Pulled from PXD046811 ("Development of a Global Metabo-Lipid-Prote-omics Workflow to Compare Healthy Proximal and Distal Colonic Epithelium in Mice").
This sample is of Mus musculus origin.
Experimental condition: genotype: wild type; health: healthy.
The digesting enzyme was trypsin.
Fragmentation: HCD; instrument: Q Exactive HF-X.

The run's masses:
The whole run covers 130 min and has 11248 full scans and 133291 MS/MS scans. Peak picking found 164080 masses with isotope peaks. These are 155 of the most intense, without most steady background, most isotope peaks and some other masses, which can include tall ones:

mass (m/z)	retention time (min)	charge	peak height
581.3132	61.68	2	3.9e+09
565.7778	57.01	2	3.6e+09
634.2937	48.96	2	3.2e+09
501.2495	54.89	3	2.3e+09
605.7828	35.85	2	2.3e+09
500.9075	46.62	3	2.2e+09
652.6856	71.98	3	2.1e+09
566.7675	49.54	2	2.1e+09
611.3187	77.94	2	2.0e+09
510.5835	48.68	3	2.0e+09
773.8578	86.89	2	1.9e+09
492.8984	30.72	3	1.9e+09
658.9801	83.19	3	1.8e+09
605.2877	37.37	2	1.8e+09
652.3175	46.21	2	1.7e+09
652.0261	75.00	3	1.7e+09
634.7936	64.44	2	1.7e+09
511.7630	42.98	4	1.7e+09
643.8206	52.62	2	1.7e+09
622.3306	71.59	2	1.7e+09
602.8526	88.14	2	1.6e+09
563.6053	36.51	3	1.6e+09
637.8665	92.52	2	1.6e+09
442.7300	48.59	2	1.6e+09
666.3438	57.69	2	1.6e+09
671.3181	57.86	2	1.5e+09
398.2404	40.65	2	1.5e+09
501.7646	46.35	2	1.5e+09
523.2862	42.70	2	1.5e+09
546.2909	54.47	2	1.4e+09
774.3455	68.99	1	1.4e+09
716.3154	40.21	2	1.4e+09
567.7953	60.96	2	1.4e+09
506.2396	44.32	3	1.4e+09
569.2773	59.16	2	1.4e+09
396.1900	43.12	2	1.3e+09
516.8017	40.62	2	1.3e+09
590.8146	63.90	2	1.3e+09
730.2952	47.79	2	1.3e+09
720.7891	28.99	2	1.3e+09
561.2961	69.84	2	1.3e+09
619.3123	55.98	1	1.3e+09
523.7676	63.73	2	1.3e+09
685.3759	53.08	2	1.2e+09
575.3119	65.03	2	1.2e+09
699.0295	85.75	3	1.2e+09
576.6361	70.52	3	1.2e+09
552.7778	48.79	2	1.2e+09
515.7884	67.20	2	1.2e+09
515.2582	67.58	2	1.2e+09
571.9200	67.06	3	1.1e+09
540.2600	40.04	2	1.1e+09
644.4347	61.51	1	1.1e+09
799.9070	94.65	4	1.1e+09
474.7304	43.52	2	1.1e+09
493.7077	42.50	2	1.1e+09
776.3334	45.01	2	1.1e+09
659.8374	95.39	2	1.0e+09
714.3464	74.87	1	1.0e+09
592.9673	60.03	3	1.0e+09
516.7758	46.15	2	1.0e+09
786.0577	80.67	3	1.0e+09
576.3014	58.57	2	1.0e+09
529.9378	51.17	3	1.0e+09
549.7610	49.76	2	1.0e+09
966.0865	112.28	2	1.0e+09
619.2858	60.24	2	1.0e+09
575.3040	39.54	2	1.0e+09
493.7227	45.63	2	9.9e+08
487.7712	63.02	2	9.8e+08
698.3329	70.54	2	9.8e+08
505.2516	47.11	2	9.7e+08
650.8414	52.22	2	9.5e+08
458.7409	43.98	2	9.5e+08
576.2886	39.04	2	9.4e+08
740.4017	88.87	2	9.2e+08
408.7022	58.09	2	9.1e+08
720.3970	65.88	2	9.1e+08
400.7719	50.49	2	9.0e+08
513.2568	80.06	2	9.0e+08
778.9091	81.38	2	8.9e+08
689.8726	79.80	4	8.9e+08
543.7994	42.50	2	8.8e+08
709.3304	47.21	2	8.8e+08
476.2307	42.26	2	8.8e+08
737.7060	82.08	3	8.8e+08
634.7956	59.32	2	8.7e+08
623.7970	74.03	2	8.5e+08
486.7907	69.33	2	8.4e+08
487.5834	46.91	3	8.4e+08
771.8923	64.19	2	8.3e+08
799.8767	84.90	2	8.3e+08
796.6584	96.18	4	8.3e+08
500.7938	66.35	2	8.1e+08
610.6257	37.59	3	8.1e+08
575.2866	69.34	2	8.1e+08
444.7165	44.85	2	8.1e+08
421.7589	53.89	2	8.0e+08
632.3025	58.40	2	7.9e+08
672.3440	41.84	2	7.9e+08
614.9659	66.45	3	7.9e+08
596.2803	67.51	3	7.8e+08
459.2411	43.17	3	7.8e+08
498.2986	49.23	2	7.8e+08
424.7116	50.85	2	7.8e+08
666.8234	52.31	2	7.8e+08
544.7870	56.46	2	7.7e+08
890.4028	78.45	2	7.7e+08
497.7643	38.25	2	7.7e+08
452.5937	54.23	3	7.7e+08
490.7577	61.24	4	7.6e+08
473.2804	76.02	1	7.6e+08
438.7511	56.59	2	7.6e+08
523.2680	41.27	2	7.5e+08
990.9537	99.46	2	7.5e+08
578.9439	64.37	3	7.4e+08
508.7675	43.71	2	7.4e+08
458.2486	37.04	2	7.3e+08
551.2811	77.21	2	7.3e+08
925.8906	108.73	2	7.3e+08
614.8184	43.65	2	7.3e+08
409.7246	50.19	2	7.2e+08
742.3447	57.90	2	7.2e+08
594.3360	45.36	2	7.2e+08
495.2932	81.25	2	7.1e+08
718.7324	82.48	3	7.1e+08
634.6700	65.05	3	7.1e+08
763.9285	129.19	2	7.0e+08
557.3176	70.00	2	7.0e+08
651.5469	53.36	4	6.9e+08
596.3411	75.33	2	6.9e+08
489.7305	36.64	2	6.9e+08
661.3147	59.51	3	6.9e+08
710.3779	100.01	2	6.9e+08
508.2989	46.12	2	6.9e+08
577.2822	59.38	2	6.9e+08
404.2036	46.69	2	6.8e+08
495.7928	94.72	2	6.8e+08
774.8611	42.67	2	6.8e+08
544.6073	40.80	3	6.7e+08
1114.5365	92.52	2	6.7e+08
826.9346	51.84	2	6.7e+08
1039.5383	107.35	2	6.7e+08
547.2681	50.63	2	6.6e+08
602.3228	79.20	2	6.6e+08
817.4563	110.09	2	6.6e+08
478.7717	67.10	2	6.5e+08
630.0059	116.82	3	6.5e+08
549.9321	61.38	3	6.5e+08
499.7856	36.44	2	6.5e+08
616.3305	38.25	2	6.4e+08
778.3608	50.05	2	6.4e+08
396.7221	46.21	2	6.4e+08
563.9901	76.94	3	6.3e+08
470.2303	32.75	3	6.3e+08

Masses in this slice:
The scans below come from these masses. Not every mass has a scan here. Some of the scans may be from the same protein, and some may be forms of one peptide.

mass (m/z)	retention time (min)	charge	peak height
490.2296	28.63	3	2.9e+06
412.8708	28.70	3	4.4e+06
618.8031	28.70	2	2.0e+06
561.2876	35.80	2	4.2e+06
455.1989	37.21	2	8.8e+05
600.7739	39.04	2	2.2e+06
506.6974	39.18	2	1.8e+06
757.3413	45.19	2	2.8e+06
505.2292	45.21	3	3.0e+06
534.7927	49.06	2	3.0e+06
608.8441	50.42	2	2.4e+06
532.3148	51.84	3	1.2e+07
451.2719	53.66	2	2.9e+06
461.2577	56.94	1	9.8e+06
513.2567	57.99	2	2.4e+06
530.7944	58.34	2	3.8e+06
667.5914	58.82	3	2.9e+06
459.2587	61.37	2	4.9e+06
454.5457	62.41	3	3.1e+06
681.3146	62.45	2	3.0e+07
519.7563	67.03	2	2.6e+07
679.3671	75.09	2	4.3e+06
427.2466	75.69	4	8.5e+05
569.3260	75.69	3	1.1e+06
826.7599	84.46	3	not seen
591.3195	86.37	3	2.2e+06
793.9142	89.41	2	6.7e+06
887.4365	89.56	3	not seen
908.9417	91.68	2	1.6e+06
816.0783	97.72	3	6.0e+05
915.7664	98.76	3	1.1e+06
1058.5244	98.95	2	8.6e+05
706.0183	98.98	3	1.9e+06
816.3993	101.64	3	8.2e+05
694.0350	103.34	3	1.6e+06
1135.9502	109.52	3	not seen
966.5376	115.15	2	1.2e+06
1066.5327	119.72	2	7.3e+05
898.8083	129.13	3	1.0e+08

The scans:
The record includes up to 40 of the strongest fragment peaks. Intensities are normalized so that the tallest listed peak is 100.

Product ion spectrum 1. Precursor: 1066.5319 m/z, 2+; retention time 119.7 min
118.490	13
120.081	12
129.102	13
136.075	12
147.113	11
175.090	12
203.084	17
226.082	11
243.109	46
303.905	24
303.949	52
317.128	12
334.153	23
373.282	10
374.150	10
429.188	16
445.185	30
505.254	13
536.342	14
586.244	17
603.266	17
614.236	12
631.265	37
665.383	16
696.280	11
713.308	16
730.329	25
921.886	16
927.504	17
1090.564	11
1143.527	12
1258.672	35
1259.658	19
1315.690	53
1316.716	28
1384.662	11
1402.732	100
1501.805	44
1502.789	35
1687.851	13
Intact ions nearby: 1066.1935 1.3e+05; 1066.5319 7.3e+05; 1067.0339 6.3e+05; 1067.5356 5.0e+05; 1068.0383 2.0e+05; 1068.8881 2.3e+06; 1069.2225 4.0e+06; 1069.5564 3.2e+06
Marked peaks: y1-H2O at 129.102, imm Y at 136.075, y1 at 147.113, a2 at 175.090, b2 at 203.084, internal NQ at 243.109, b3 at 317.128, y3 at 373.282, internal MNQ at 374.150, internal NQW at 429.188, b4 at 445.185, y4 at 536.342, a5 at 603.266, b5-NH3 at 614.236, b5 at 631.265, y5 at 665.383, b6-NH3 at 713.308, b6 at 730.329, y7 at 927.504, y8 at 1090.564, y10 at 1258.672, y11 at 1315.690, y12 at 1402.732, y13 at 1501.805, y14 at 1687.851
Putative peptide: AMNQWVSGPAYYVEYLIK
Posterior probability: 0.99
From: Fetuin-B (Fetub, Q9QXC1)

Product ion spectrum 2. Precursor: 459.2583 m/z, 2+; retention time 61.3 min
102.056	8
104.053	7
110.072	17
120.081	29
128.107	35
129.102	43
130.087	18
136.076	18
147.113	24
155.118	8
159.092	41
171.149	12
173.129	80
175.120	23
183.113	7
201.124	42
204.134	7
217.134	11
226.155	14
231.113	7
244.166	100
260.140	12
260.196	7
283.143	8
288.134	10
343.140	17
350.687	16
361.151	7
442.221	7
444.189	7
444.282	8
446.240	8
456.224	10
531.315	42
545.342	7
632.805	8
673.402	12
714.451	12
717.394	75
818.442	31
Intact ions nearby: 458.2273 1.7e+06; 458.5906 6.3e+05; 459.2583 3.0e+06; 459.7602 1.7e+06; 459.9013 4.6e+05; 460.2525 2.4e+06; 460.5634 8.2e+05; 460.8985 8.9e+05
Marked peaks: y1-H2O at 129.102, y1-NH3 at 130.087, y1 at 147.113, imm W at 159.092, a2 at 173.129, b2-H2O at 183.113, b2 at 201.124, y2-H2O at 226.155, y2 at 244.166, internal TW-CO at 260.140, internal TW at 288.134, internal WSS-H2O at 343.140, y6-NH3++ at 350.687, internal WSS at 361.151, y4 at 444.282, b4-H2O at 456.224, y5 at 531.315, y6 at 717.394, y7 at 818.442
Putative peptide: VTWSSIPK
Posterior probability: 0.99
From: Neural cell adhesion molecule L1-like protein (Chl1, P70232)

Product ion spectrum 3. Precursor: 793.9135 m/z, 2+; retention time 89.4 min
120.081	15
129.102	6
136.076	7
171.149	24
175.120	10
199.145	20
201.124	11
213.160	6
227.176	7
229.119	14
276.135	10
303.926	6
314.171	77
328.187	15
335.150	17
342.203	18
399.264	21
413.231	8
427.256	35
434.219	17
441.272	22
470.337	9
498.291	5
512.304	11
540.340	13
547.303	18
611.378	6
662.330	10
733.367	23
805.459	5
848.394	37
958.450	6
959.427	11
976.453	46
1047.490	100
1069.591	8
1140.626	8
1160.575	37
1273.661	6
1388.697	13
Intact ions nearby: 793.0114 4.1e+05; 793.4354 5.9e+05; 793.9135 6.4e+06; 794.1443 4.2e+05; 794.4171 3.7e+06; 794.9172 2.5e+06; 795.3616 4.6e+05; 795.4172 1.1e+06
Marked peaks: a2 at 171.149, y1 at 175.120, b2 at 199.145, internal DL-CO at 201.124, internal IV at 213.160, internal LL at 227.176, internal DL at 229.119, b3 at 314.171, internal VDL at 328.187, y2 at 335.150, internal DLL at 342.203, a4 at 399.264, b4 at 427.256, y3 at 434.219, internal VDLL at 441.272, b5 at 540.340, y4 at 547.303, b6 at 611.378, y5 at 662.330, y6 at 733.367, y7 at 848.394, y8-H2O at 958.450, y8-NH3 at 959.427, y8 at 976.453, y9 at 1047.490, y10 at 1160.575, y11 at 1273.661, y12 at 1388.697
Putative peptide: VVDLLAQDADIVC(+57.02)R
Posterior probability: 0.99
From: Adenylosuccinate synthetase isozyme 2 (Adss2, P46664)

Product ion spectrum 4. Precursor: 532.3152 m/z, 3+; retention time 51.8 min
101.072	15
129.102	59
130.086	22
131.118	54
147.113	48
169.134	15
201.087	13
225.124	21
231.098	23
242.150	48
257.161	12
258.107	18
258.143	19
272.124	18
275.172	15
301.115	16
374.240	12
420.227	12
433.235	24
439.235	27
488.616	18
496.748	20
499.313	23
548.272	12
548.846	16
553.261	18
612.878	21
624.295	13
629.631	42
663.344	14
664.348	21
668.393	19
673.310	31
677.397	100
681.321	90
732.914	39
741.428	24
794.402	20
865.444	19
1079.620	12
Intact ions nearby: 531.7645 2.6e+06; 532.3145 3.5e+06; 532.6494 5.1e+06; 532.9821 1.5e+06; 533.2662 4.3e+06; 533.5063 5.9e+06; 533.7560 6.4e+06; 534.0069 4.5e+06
Marked peaks: imm Q at 101.072, y1-H2O at 129.102, y1-NH3 at 130.086, y1 at 147.113, b2-NH3 at 225.124, b2 at 242.150, y2-H2O at 257.161, internal QE at 258.107, y2-NH3 at 258.143, y2 at 275.172, y3 at 374.240, y9++ at 499.313, y10++ at 548.846, y11++ at 612.878, y12-H2O++ at 668.393, y12++ at 677.397, y13-NH3++ at 732.914, y13++ at 741.428
Putative peptide: LQEQVLSRPAVVQK
Posterior probability: 0.99
From: Large ribosomal subunit protein bL28m (Mrpl28, Q9D1B9)

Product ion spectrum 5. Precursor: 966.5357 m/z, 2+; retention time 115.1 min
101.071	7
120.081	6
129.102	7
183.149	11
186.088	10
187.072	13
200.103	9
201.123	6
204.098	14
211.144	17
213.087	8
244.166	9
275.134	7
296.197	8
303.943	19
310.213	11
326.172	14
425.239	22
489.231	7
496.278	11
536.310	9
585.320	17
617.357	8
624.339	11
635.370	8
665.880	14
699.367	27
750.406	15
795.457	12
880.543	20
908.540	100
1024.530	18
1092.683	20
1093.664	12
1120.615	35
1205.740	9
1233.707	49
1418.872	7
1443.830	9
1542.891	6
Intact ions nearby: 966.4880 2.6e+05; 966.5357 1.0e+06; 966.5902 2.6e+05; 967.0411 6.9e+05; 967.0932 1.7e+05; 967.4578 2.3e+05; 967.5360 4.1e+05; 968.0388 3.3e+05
Marked peaks: imm Q at 101.071, internal IP-CO at 183.149, y2-H2O at 186.088, y2-NH3 at 187.072, internal AQ at 200.103, internal SI at 201.123, y2 at 204.098, internal IP at 211.144, internal PD at 213.087, y3 at 275.134, internal PIV at 310.213, internal IPD at 326.172, internal PIVD at 425.239, y5 at 489.231, internal PIVDA at 496.278, internal PIIPD at 536.310, b5 at 585.320, b11++ at 617.357, internal PIVDAQ at 624.339, b12++ at 665.880, y7 at 699.367, b7 at 795.457, a8 at 880.543, b8 at 908.540, y10 at 1024.530, b10 at 1120.615, b11 at 1233.707, b13 at 1443.830, b14 at 1542.891
Putative peptide: RPMSIPIIPDIPIVDAQG
Posterior probability: 0.99
From: Integrin beta-4 (Itgb4, A2A863)

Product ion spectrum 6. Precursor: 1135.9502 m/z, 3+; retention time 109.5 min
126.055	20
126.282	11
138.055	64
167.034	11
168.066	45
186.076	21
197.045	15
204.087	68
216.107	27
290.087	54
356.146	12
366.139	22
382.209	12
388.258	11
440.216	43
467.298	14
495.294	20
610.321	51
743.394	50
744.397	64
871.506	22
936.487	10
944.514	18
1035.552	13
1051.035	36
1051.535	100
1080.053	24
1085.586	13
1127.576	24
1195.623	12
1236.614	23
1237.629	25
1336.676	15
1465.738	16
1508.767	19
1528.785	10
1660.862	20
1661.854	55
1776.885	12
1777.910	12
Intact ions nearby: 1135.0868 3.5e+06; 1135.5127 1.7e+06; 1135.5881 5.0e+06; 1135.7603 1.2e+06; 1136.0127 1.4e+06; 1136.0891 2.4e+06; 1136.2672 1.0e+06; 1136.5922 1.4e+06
Marked peaks: y9 at 871.506, y11 at 1085.586, b15-H2O at 1777.910
Putative peptide: VPLFIRPEDDDEKQLLVEAIDVPVGTATLGR
Posterior probability: 0.60
From: Integrin beta-4 (Itgb4, A2A863), if the peptide is right

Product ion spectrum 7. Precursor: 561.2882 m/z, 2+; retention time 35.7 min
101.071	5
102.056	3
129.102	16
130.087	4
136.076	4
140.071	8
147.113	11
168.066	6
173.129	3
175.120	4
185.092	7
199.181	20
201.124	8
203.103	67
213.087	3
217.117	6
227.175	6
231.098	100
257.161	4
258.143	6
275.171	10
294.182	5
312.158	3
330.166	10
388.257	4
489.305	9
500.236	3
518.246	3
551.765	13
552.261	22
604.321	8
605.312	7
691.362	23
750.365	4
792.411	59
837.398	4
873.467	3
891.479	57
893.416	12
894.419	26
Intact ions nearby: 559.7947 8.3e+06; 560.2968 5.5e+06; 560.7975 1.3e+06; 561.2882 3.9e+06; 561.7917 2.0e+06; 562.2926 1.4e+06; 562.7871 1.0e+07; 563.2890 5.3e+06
Marked peaks: imm Q at 101.071, imm E at 102.056, y1-H2O at 129.102, y1-NH3 at 130.087, y1 at 147.113, internal VT-CO at 173.129, internal VT at 201.124, a2 at 203.103, b2-H2O at 213.087, b2 at 231.098, y2-H2O at 257.161, y2-NH3 at 258.143, y2 at 275.171, b3-H2O at 312.158, b3 at 330.166, y3 at 388.257, y4 at 489.305, b5-H2O at 500.236, b5 at 518.246, y6 at 691.362, y7 at 792.411, y8-H2O at 873.467, y8 at 891.479
Putative peptide: TEVTSDTLQK
Posterior probability: 0.99
From: Integrin beta-4 (Itgb4, A2A863)

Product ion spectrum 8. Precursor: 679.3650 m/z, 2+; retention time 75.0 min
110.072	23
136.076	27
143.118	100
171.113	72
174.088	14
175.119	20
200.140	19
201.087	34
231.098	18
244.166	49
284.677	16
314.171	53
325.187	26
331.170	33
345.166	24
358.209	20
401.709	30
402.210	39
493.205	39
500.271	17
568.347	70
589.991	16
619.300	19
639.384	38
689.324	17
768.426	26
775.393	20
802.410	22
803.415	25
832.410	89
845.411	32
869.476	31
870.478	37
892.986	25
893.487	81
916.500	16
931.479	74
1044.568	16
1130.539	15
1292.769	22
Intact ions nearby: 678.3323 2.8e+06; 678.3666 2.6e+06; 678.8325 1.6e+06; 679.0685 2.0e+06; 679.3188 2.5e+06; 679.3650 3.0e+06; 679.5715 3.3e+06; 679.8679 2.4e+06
Marked peaks: y1 at 175.119, b2 at 201.087, b3 at 314.171, y5 at 619.300, y7 at 775.393, y8 at 832.410, y9 at 931.479, y10 at 1044.568
Putative peptide: EALIVGGVGC(+57.02)NLR
Posterior probability: 0.99
From: tRNA N6-adenosine threonylcarbamoyltransferase (Osgep, Q8BWU5)

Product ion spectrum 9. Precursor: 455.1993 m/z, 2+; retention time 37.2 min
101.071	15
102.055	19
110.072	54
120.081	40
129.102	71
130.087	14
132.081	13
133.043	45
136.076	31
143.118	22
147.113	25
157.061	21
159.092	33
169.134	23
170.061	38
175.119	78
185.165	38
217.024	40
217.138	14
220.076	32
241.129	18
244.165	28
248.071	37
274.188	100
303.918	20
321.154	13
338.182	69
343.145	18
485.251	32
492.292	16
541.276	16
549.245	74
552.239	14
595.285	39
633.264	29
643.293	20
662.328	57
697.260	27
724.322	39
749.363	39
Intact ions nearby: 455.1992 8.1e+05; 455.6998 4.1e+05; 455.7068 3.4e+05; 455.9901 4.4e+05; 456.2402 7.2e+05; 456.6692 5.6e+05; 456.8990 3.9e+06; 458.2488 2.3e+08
Marked peaks: a1 at 133.043, y1 at 175.119, a2 at 220.076, b2 at 248.071, y2 at 274.188, b3-H2O at 343.145, y4 at 549.245, y5 at 662.328, y6 at 749.363
Putative peptide: C(+57.02)SIC(+57.02)DVR
Posterior probability: 0.99
From: RING1 and YY1-binding protein (Rybp, Q8CCI5)

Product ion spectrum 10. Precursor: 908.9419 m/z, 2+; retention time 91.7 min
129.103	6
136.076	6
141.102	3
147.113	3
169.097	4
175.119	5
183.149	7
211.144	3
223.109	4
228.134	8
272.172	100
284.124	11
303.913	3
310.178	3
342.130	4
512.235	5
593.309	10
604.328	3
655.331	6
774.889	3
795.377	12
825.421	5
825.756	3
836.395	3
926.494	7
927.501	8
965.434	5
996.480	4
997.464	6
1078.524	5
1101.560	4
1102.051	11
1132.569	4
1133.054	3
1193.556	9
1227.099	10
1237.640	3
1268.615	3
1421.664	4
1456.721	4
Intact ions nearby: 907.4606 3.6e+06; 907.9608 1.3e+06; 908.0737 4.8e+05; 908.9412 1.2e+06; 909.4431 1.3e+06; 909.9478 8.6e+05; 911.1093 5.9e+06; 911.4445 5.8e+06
Marked peaks: y1-H2O at 129.103, imm Y at 136.076, y1 at 147.113, b2 at 228.134, internal PAD at 284.124, y2 at 310.178, internal PADID at 512.235, y4 at 593.309, y13++ at 795.377, y6 at 836.395, y7 at 965.434, y8 at 1078.524, y9 at 1193.556, y11 at 1421.664
Putative peptide: INPADIDLENEPWYK
Posterior probability: 0.99
From: Isoform 2 of Sorbin and SH3 domain-containing protein 2 (Sorbs2, Q3UTJ2-2) (or a close relative)

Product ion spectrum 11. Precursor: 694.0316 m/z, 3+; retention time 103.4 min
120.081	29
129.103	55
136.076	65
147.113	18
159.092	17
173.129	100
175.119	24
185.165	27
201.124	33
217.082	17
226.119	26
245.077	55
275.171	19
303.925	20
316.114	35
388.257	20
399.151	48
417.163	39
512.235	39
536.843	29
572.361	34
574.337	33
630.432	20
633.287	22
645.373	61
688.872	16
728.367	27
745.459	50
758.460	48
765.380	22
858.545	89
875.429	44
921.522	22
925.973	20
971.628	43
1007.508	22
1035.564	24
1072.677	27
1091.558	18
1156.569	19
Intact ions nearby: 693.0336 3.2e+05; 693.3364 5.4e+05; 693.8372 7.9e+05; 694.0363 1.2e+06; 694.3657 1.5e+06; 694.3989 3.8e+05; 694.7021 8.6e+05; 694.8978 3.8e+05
Marked peaks: y1-H2O at 129.103, imm Y at 136.076, y1 at 147.113, imm W at 159.092, b2-NH3 at 226.119, y2 at 275.171, y3 at 388.257, y4 at 574.337, internal PGVYTD at 633.287, y5 at 645.373, y6 at 758.460, b8 at 875.429, y7 at 921.522, y8 at 1035.564
Putative peptide: NKPGVYTDVANYLAWIQK
Posterior probability: 0.99
From: Coagulation factor XII (F12, Q80YC5)

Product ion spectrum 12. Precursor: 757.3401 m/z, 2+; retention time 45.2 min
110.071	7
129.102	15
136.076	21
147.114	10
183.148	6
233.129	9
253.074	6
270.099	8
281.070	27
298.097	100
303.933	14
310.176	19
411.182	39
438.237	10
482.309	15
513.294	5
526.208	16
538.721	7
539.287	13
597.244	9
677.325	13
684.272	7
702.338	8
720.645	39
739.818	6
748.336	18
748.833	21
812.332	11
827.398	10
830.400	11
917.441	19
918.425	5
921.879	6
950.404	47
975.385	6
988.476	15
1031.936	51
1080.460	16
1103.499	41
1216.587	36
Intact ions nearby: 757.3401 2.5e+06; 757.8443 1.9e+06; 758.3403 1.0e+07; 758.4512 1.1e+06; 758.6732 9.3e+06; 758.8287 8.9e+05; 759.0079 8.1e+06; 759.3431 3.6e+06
Marked peaks: imm H at 110.071, y1-H2O at 129.102, imm Y at 136.076, y1 at 147.114, a2 at 270.099, b2 at 298.097, y2 at 310.176, b3 at 411.182, y3 at 438.237, b4 at 526.208, b10++ at 538.721, y4 at 539.287, b5 at 597.244, y12++ at 677.325, b6 at 684.272, y5 at 702.338, precursor-H2O++ at 748.336, precursor-NH3++ at 748.833, b8 at 812.332, y7 at 830.400, y8 at 917.441, b9 at 975.385, y9 at 988.476, y10 at 1103.499, y11 at 1216.587
Putative peptide: C(+57.02)HLDASGAYTQYK
Posterior probability: 0.99
From: Integrin beta-4 (Itgb4, A2A863)

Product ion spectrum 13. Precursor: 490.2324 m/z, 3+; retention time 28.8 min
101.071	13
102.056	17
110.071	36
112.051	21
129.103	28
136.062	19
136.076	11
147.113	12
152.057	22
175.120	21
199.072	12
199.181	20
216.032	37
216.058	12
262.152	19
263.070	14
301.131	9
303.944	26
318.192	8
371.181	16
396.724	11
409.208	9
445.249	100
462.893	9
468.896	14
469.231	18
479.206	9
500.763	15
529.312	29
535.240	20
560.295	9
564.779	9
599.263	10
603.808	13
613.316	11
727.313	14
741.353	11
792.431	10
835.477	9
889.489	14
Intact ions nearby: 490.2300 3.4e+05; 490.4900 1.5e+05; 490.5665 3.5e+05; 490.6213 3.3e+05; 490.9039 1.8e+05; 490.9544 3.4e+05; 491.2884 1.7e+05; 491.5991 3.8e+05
Marked peaks: a1 at 101.071, imm E at 102.056, imm H at 110.071, y1 at 175.120, y6++ at 371.181, y10+++ at 409.208, y9++ at 564.779, y10++ at 613.316, y6 at 741.353
Putative peptide: QDPHLHPENPER
Posterior probability: 0.90
From: Large ribosomal subunit protein bL28m (Mrpl28, Q9D1B9)

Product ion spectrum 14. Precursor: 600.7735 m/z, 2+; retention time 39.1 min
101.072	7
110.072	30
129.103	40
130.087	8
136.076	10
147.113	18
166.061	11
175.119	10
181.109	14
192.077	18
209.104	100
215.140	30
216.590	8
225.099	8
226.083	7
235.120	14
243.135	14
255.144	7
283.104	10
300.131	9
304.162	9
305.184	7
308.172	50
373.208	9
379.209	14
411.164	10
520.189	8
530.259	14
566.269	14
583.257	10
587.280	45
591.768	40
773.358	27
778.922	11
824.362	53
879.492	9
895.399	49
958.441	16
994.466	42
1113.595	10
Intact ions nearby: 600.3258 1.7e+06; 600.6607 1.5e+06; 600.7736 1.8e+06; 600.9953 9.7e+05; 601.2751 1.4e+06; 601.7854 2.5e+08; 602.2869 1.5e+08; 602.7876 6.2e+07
Marked peaks: a1 at 101.072, y1 at 175.119, b2-H2O at 225.099, b2-NH3 at 226.083, b3-NH3 at 283.104, b3 at 300.131, y2 at 304.162, b4-NH3 at 411.164, y4 at 530.259, y5 at 587.280, precursor-H2O++ at 591.768, y6 at 773.358, y8 at 958.441
Putative peptide: QNGQWGPEER
Posterior probability: 0.99
From: Galectin-9 (Lgals9, O08573)

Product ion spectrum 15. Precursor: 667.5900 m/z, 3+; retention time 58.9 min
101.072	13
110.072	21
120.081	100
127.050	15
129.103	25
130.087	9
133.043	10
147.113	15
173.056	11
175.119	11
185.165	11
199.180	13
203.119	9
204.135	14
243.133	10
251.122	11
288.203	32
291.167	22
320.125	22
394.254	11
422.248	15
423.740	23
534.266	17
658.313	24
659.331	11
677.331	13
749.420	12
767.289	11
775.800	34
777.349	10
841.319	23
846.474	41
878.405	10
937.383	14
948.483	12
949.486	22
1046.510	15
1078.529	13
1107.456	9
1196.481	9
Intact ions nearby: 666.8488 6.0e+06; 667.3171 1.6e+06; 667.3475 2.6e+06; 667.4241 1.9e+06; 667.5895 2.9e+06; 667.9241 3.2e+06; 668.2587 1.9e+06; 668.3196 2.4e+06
Marked peaks: imm H at 110.072, imm F at 120.081, y1-H2O at 129.103, y1-NH3 at 130.087, imm C(cam) at 133.043, y1 at 147.113, b2 at 173.056, y2 at 204.135, y3 at 291.167, b3 at 320.125, y5 at 534.266, y13-NH3++ at 767.289, y13++ at 775.800, y7 at 777.349, y14++ at 841.319, y8 at 937.383, y10 at 1196.481
Putative peptide: GDFMC(+57.02)GHC(+57.02)VC(+57.02)NEGWSGK
Posterior probability: 0.99
From: Integrin beta-4 (Itgb4, A2A863)

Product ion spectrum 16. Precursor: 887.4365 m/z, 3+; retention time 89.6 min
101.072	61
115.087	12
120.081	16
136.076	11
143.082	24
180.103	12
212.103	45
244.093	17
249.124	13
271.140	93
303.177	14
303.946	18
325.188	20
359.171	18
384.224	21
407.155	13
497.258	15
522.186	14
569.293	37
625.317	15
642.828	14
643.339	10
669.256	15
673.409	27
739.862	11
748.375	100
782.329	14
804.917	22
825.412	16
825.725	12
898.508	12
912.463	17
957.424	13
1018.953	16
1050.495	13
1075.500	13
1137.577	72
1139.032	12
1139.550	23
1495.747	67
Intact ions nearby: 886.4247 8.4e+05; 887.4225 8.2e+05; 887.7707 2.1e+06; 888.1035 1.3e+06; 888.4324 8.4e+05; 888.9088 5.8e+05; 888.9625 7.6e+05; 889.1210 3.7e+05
Marked peaks: imm Q at 101.072, a2 at 115.087, imm F at 120.081, imm Y at 136.076, b2 at 143.082, internal PN at 212.103, internal NE at 244.093, b3 at 271.140, y3 at 303.177, internal IPN at 325.188, internal PNF at 359.171, b4 at 384.224, internal YNE at 407.155, y5 at 497.258, internal DYNE at 522.186, y11++ at 569.293, y6 at 625.317, y12++ at 642.828, y14-NH3++ at 739.862, y14++ at 748.375, y15++ at 804.917, y9 at 912.463, y11 at 1137.577, y20++ at 1139.032, y14 at 1495.747
Putative peptide: AAQIFDYNEIPNFPQSTVQGHAGR
Posterior probability: 0.90
From: a variant or close relative of Purine nucleoside phosphorylase (Pnp, P23492)

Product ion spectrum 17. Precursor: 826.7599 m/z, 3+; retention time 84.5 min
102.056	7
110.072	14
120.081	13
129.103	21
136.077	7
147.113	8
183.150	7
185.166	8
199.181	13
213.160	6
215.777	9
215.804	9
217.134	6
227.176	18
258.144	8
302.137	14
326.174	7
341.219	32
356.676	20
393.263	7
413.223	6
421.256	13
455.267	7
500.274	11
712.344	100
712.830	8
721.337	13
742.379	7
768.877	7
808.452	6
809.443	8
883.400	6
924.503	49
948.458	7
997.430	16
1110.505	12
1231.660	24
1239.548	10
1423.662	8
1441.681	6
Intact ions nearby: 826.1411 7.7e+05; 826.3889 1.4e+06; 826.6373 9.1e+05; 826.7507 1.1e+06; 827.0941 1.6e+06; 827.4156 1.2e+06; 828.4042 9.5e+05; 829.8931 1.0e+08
Marked peaks: a1 at 102.056, y1-H2O at 129.103, y1 at 147.113, internal IV-CO at 185.166, internal IV at 213.160, b2 at 258.144, internal PID at 326.174, y3 at 341.219, y6++ at 356.676, b7++ at 413.223, y4 at 455.267, b4 at 500.274, y6 at 712.344, b13-NH3++ at 712.830, b13++ at 721.337, b14-H2O++ at 768.877, b8 at 924.503, b13-H2O at 1423.662, b13 at 1441.681
Putative peptide: EKIEPIDVEEGDSIVLPC(+57.02)NPPK
Posterior probability: 0.90
From: Neural cell adhesion molecule L1-like protein (Chl1, P70232)

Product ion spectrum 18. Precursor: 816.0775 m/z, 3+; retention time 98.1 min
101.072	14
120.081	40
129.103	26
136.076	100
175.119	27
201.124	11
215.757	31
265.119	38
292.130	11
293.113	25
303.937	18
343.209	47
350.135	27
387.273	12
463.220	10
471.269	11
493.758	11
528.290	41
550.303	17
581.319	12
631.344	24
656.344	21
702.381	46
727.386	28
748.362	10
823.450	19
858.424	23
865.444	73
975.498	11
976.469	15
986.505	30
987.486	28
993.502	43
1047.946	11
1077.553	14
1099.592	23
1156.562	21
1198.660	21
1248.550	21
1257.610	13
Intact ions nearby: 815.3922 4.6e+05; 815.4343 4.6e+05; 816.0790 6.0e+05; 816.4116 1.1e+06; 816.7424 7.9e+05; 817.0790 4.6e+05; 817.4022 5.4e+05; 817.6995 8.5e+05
Marked peaks: imm Q at 101.072, imm Y at 136.076, y1 at 175.119, internal VT at 201.124, y3 at 343.209, y5 at 471.269, b9++ at 493.758, y6 at 528.290, b10++ at 550.303, y7 at 656.344, y8 at 727.386, b8 at 823.450, y9 at 858.424, b9 at 986.505, b10 at 1099.592, b11 at 1198.660, y12 at 1248.550
Putative peptide: RPNGDILGYLVTC(+57.02)EMAQGGAPAR
Posterior probability: 0.90
From: Integrin beta-4 (Itgb4, A2A863)

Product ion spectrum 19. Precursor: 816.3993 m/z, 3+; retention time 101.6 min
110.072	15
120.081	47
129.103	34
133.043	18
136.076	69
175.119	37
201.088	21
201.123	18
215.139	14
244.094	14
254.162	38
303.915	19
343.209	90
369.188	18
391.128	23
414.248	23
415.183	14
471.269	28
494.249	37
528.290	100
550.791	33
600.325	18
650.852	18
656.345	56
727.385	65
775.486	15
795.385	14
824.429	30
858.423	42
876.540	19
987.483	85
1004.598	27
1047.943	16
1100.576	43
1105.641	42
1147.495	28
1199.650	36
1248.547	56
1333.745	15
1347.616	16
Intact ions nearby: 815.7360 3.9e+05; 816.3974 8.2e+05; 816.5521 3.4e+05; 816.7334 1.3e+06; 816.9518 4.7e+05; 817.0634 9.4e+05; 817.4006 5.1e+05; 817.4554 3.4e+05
Compared with scan 18, this peptide measures about 0.97 Da heavier. The peaks in common include scan 18's y1, y3, y5, y6, y7, y8, y9 and y12. Shifted by that mass, divided by the ion's charge: scan 18's b8 to 824.429, b9 to 987.483, b9++ to 494.249, b10 to 1100.576, b10++ to 550.791.
Marked peaks: imm C(cam) at 133.043, imm Y at 136.076, y1 at 175.119, internal VT at 201.123, b2 at 254.162, y3 at 343.209, b3 at 369.188, internal TC(+57.02)E at 391.128, y4 at 414.248, y5 at 471.269, b9++ at 494.249, y6 at 528.290, b10++ at 550.791, b11++ at 600.325, b12++ at 650.852, y7 at 656.345, y8 at 727.385, b14++ at 795.385, b8 at 824.429, y9 at 858.423, b9 at 987.483, b10 at 1100.576, y11 at 1147.495, b11 at 1199.650, y12 at 1248.547, y13 at 1347.616
Putative peptide: RPN(+0.98)GDILGYLVTC(+57.02)EMAQGGAPAR
Posterior probability: 0.95
From: Integrin beta-4 (Itgb4, A2A863)

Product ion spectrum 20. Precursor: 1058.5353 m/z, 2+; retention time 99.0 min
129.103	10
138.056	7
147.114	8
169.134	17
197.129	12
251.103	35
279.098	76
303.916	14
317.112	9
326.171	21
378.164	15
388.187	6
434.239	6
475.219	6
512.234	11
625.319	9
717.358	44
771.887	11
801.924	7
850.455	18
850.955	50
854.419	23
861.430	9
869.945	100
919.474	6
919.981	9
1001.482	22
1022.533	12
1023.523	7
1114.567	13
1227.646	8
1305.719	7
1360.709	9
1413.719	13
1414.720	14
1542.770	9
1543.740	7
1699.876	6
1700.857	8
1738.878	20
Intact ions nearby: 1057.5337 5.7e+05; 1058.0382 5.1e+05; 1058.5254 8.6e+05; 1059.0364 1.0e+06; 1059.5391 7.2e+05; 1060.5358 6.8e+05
Marked peaks: y1-H2O at 129.103, y1 at 147.114, internal VP-CO at 169.134, internal VP at 197.129, a2 at 251.103, b2 at 279.098, internal PVE at 326.171, b3 at 378.164, y3 at 434.239, b4 at 475.219, internal PVEGE at 512.234, internal PVEGEL at 625.319, y6 at 717.358, y13++ at 771.887, y7 at 854.419, y15-NH3++ at 861.430, y15++ at 869.945, y16++ at 919.474, y16++ M+1 at 919.981, y8 at 1001.482, y9 at 1114.567, y10 at 1227.646, y12 at 1413.719, y12 M+1 at 1414.720, y13 at 1542.770, y15 at 1738.878
Putative peptide: DYVPVEGELLFHPGETWK
Posterior probability: 0.90
From: Integrin beta-4 (Itgb4, A2A863)

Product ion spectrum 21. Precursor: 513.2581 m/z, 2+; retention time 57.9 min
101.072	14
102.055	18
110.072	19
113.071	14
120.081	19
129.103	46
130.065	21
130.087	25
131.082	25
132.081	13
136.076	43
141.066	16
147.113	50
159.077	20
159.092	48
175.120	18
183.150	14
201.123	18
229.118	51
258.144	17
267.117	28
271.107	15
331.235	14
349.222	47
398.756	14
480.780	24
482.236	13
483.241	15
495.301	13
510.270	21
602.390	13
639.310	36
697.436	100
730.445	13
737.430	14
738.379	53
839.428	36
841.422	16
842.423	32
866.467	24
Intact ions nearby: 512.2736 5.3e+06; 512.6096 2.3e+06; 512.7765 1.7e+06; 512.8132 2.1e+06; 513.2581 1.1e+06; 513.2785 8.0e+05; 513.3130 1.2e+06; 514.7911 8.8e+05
Marked peaks: imm E at 102.055, imm Y at 136.076, imm W at 159.092, y1 at 175.120, y4 at 510.270, y5 at 639.310, y6 at 738.379, y7 at 839.428
Putative peptide: WTVEATYR
Posterior probability: 0.99
From: Coagulation factor XII (F12, Q80YC5)

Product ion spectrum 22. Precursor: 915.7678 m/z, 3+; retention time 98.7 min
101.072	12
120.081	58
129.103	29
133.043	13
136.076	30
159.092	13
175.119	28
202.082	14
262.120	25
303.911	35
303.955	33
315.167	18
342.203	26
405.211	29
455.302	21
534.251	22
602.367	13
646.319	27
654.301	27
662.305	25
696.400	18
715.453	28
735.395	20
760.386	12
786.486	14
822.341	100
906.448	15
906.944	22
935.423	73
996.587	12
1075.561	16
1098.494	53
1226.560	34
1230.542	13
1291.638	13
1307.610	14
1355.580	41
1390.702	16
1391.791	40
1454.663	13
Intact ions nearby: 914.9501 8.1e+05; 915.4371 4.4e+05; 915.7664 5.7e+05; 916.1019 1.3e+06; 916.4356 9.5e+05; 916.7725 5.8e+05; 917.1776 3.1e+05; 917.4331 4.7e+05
Marked peaks: imm Q at 101.072, imm F at 120.081, imm C(cam) at 133.043, imm Y at 136.076, y1 at 175.119, y3 at 405.211, b4 at 455.302, y4 at 534.251, b5 at 602.367, b11++ at 646.319, y5 at 662.305, b6 at 715.453, b13++ at 760.386, b7 at 786.486, y6 at 822.341, y7 at 935.423, b9 at 1075.561, y8 at 1098.494, y9 at 1226.560, b11 at 1291.638, y10 at 1355.580, b12 at 1390.702, y11 at 1454.663
Putative peptide: KVQVFLAEC(+57.02)DTVEQYIC(+57.02)QETER
Posterior probability: 0.99
From: BAG family molecular chaperone regulator 1 (Bag1, Q60739)

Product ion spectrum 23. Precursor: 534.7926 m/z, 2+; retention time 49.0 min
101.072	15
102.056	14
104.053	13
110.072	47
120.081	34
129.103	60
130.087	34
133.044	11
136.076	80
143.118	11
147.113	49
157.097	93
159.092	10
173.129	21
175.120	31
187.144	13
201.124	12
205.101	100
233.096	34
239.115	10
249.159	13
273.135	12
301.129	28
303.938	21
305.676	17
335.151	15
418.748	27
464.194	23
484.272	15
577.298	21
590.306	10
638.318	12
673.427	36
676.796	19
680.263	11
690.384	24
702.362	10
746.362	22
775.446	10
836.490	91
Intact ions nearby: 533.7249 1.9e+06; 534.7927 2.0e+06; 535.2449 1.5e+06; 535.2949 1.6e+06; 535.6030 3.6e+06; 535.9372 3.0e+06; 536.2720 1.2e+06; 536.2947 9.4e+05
Marked peaks: imm M at 104.053, y1-H2O at 129.103, y1-NH3 at 130.087, imm Y at 136.076, y1 at 147.113, a2 at 205.101, b2 at 233.096, y7++ at 418.748, y8++ at 484.272, y6 at 673.427, y7 at 836.490
Putative peptide: TMYGKDLIK
Posterior probability: 0.99
From: Annexin A7 (Anxa7, Q07076)

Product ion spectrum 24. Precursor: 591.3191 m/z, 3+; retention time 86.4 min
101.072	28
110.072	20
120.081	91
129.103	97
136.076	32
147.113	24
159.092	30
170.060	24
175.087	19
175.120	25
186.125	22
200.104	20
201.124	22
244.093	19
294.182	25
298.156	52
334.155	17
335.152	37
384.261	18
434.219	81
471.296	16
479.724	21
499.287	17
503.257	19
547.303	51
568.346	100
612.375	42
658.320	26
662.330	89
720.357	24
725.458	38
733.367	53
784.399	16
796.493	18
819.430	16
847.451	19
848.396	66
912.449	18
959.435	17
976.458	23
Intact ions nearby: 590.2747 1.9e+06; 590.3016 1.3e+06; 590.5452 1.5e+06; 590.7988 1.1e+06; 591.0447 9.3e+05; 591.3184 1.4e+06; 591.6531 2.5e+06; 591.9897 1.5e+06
Relative to scan 3, the neutral mass is about 185.12 Da heavier. Shared peaks include scan 3's y1, y2, y3, y4, y5, y6, y7 and y8. Shifted by that mass: that scan's b2 to 384.261 (b4 here), b3 to 499.287 (b5 here), b4 to 612.375 (b6 here), b5 to 725.458 (b7 here), b6 to 796.493 (b8 here).
Marked peaks: imm Q at 101.072, y1 at 175.120, b2 at 186.125, internal AQ at 200.104, internal QD at 244.093, y2 at 335.152, b4 at 384.261, y3 at 434.219, a5 at 471.296, y8-H2O++ at 479.724, b5 at 499.287, y4 at 547.303, b6 at 612.375, y5 at 662.330, b7 at 725.458, y6 at 733.367, b8 at 796.493, y7 at 848.396, y8-NH3 at 959.435, y8 at 976.458
Putative peptide: GKVVDLLAQDADIVC(+57.02)R
Posterior probability: 0.99
From: Adenylosuccinate synthetase isozyme 2 (Adss2, P46664)

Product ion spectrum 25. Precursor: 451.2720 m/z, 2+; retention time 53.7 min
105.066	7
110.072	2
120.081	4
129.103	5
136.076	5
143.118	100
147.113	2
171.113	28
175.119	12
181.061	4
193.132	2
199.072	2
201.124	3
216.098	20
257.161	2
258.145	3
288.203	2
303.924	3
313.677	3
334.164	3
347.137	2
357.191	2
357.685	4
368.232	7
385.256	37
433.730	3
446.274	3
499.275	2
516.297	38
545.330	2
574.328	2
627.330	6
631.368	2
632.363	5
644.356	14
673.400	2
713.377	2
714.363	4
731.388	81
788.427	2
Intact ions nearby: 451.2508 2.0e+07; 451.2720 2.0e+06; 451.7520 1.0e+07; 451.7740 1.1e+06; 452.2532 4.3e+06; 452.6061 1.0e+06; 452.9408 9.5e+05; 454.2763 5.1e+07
Marked peaks: nothing assigned
Putative peptide: no confident match
Seems to contain ions of: GISQMPLR [z=2] - b2 at 171.113, y1 at 175.119, b3 at 258.145, y2 at 288.203, y3 at 385.256, y4 at 516.297, y5 at 644.356, y6 at 731.388

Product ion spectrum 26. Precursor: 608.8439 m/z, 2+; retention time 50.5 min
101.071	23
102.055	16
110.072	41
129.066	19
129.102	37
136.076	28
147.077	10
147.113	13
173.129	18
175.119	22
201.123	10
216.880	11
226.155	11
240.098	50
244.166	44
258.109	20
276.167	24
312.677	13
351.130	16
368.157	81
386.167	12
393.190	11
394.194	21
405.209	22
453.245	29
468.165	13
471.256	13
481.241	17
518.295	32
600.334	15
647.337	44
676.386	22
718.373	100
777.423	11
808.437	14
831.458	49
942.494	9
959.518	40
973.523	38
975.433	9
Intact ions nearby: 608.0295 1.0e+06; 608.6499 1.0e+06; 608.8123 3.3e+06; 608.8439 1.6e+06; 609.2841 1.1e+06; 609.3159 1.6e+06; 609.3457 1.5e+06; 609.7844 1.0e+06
Marked peaks: imm Q at 101.071, y1-H2O at 129.102, y1 at 147.113, y2-H2O at 226.155, y2 at 244.166, precursor-NH3++ at 600.334, b8 at 973.523
Putative peptide: RFQVQLSNPK
Posterior probability: 0.60
From: Integrin beta-4 (Itgb4, A2A863), if the peptide is right
Likely also present: EQQLAEIETR [z=2] - y1 at 175.119, b2 at 258.109, y2 at 276.167, b3 at 386.167, y3 at 405.209, y4 at 518.295, y5 at 647.337, y6 at 718.373, y7 at 831.458, y8 at 959.518

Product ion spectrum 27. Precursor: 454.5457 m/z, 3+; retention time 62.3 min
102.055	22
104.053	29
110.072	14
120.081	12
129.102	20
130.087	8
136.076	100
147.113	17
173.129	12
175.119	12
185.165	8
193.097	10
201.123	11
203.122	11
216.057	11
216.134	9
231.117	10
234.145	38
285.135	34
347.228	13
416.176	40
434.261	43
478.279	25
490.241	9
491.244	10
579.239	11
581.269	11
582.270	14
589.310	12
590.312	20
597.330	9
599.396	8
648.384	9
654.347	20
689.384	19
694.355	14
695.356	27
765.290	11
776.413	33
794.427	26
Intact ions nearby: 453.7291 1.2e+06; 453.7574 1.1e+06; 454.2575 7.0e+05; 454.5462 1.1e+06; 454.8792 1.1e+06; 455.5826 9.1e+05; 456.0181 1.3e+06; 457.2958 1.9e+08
Marked peaks: imm E at 102.055, imm M at 104.053, imm H at 110.072, imm F at 120.081, y1-H2O at 129.102, y1-NH3 at 130.087, imm Y at 136.076, y1 at 147.113, internal SL-CO at 173.129, internal SL at 201.123, y2-H2O at 216.134, y2 at 234.145, b2 at 285.135, y3 at 347.228, b3 at 416.176, y4 at 434.261, b4 at 579.239, y5 at 597.330, y6 at 654.347
Putative peptide: FHMYEGYSLSK
Posterior probability: 0.99
From: Purine nucleoside phosphorylase (Pnp, P23492)

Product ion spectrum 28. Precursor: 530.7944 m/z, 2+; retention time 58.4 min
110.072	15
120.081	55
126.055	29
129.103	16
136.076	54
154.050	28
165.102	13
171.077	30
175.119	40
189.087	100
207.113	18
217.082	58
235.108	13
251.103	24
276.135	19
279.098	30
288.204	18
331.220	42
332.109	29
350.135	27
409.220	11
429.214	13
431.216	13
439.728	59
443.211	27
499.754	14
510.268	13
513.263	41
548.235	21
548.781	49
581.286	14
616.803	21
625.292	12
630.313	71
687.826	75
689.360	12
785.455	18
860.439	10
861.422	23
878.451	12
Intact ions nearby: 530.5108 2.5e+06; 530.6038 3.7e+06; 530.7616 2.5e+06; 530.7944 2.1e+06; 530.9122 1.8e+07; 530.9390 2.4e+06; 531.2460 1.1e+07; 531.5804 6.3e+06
Marked peaks: imm F at 120.081, y1-H2O at 129.103, b2 at 276.135, y7 at 785.455
Putative peptide: FQVQLSNPK
Posterior probability: 0.60
From: Integrin beta-4 (Itgb4, A2A863), if the peptide is right

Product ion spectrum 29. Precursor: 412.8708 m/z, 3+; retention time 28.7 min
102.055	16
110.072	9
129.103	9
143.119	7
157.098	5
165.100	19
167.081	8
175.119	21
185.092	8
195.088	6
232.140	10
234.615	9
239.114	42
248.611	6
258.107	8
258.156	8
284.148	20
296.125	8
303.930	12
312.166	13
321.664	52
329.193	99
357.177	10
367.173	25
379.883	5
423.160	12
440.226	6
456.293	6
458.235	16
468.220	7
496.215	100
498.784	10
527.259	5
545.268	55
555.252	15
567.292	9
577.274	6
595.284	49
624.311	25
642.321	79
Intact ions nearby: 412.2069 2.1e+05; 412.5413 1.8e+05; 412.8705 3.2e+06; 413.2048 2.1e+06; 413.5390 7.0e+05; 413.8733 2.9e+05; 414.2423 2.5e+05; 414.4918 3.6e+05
Marked peaks: imm E at 102.055, imm H at 110.072, internal PS-CO at 157.098, y3++ at 165.100, internal PS-H2O at 167.081, y1 at 175.119, internal PS at 185.092, y2 at 232.140, b2 at 239.114, b4++ at 248.611, internal QE at 258.107, y3-NH3 at 312.166, y6++ at 321.664, y3 at 329.193, internal QEV at 357.177, b3 at 367.173, y4-H2O at 440.226, y4 at 458.235, a4 at 468.220, b4 at 496.215, y5-H2O at 527.259, y5 at 545.268, a5 at 567.292, b5-H2O at 577.274, b5 at 595.284, y6-H2O at 624.311, y6 at 642.321
Putative peptide: THQEVPSEPGR
Posterior probability: 0.99
From: Integrin beta-4 (Itgb4, A2A863)

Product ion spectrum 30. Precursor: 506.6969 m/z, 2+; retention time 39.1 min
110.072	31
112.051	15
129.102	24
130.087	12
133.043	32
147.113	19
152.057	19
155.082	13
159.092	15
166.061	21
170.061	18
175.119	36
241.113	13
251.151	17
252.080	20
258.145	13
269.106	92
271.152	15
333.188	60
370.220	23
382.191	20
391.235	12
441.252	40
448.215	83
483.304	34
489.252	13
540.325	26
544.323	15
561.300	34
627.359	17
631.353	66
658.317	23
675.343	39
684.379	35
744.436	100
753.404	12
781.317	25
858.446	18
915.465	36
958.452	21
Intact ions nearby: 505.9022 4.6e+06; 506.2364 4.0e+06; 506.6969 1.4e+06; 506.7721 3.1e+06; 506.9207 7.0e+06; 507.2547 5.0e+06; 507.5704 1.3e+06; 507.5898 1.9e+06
Marked peaks: y1-H2O at 129.102, y1-NH3 at 130.087, imm C(cam) at 133.043, y1 at 147.113, y3 at 391.235, y6 at 781.317
Putative peptide: AC(+57.02)DDC(+57.02)PFK
Posterior probability: 0.90
From: Integrin beta-4 (Itgb4, A2A863)
Likely also present: NRVIGSGC(+57.02)NLDSAR [z=3] - y1 at 175.119, b2 at 271.152, y3 at 333.188, b3 at 370.220, y4 at 448.215, b4 at 483.304, b5 at 540.325, y5 at 561.300, b6 at 627.359, y6 at 675.343, b7 at 684.379, b9 at 958.452

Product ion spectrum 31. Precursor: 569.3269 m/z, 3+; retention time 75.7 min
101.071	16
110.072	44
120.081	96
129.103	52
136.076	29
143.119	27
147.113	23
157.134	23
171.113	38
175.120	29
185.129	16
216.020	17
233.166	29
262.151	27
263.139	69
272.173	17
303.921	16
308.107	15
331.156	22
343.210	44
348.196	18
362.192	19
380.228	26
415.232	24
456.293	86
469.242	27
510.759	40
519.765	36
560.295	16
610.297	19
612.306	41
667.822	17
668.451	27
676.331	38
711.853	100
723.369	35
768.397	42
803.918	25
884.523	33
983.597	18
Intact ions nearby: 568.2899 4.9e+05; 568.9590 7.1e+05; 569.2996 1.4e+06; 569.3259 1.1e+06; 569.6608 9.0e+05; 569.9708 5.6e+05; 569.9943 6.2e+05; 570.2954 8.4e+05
Marked peaks: imm Q at 101.071, imm H at 110.072, y1 at 175.120, y2 at 272.173, y3 at 343.210, b6++ at 362.192, y4 at 456.293, b8++ at 469.242, b9-H2O++ at 510.759, b9++ at 519.765, b10-H2O++ at 560.295, b5 at 610.297, y6 at 668.451, y8 at 884.523, y9 at 983.597
Putative peptide: KQDHTIVDTVLLAPR
Posterior probability: 0.99
From: Integrin beta-4 (Itgb4, A2A863)

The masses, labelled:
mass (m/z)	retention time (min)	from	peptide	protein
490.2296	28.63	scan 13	QDPHLHPENPER	Mrpl28
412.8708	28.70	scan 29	THQEVPSEPGR	Itgb4
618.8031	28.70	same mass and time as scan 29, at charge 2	THQEVPSEPGR	Itgb4
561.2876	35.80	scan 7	TEVTSDTLQK	Itgb4
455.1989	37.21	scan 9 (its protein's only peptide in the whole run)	C(+57.02)SIC(+57.02)DVR	Rybp (rests on one peptide)
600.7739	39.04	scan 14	QNGQWGPEER	Lgals9
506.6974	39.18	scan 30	AC(+57.02)DDC(+57.02)PFK	Itgb4
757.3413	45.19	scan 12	C(+57.02)HLDASGAYTQYK	Itgb4
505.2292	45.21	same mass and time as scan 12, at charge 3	C(+57.02)HLDASGAYTQYK	Itgb4
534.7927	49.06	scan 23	TMYGKDLIK	Anxa7
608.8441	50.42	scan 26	RFQVQLSNPK (uncertain)	Itgb4, if the peptide is right
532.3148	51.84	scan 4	LQEQVLSRPAVVQK	Mrpl28
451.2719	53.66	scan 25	unknown	-
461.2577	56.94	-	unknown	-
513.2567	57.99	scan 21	WTVEATYR	F12
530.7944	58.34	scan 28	FQVQLSNPK (uncertain)	Itgb4, if the peptide is right
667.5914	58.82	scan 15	GDFMC(+57.02)GHC(+57.02)VC(+57.02)NEGWSGK	Itgb4
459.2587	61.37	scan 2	VTWSSIPK	Chl1
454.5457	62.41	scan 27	FHMYEGYSLSK	Pnp
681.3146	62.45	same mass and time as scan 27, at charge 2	FHMYEGYSLSK	Pnp
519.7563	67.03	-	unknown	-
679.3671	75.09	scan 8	EALIVGGVGC(+57.02)NLR	Osgep
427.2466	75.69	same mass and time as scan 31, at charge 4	KQDHTIVDTVLLAPR	Itgb4
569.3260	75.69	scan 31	KQDHTIVDTVLLAPR	Itgb4
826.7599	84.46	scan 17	EKIEPIDVEEGDSIVLPC(+57.02)NPPK	Chl1
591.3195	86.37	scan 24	GKVVDLLAQDADIVC(+57.02)R	Adss2
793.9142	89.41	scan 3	VVDLLAQDADIVC(+57.02)R	Adss2
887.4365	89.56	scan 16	AAQIFDYNEIPNFPQSTVQGHAGR	a variant or close relative of Pnp
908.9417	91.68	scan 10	INPADIDLENEPWYK	Sorbs2 (or a close relative)
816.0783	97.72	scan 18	RPNGDILGYLVTC(+57.02)EMAQGGAPAR	Itgb4
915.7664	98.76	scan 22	KVQVFLAEC(+57.02)DTVEQYIC(+57.02)QETER	Bag1
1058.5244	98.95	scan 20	DYVPVEGELLFHPGETWK	Itgb4
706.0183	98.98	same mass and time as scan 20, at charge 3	DYVPVEGELLFHPGETWK	Itgb4
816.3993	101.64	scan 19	RPN(+0.98)GDILGYLVTC(+57.02)EMAQGGAPAR	Itgb4
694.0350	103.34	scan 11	NKPGVYTDVANYLAWIQK	F12
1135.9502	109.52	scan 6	VPLFIRPEDDDEKQLLVEAIDVPVGTATLGR (uncertain)	Itgb4, if the peptide is right
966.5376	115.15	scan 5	RPMSIPIIPDIPIVDAQG	Itgb4
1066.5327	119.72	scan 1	AMNQWVSGPAYYVEYLIK	Fetub
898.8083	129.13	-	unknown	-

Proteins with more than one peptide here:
- Scans 2 and 17: 2 peptides of Neural cell adhesion molecule L1-like protein (Chl1, P70232). These scans cover residues 136-157 and 828-835 of its 1209 residues.
- Scans 3 and 24: 2 peptides of Adenylosuccinate synthetase isozyme 2 (Adss2, P46664). These scans cover residues 44-59 of its 456 residues.
- Scans 4 and 13: 2 peptides of Large ribosomal subunit protein bL28m (Mrpl28, Q9D1B9). These scans cover residues 172-183 and 238-251 of its 257 residues.
- Scans 5, 7, 12, 15, 18, 19, 20, 29, 30 and 31: 9 peptides of Integrin beta-4 (Itgb4, A2A863). These scans cover residues 289-301, 384-393, 474-490, 649-656, 880-894, 1040-1057, 1217-1227, 1324-1341 and 1662-1684 of its 1818 residues. Scans 6, 26 and 28 may belong here too.
- Scans 11 and 21: 2 peptides of Coagulation factor XII (F12, Q80YC5). These scans cover residues 241-248 and 576-593 of its 597 residues.
- Scans 16 and 27: 2 peptides of Purine nucleoside phosphorylase (Pnp, P23492) or of its close relatives.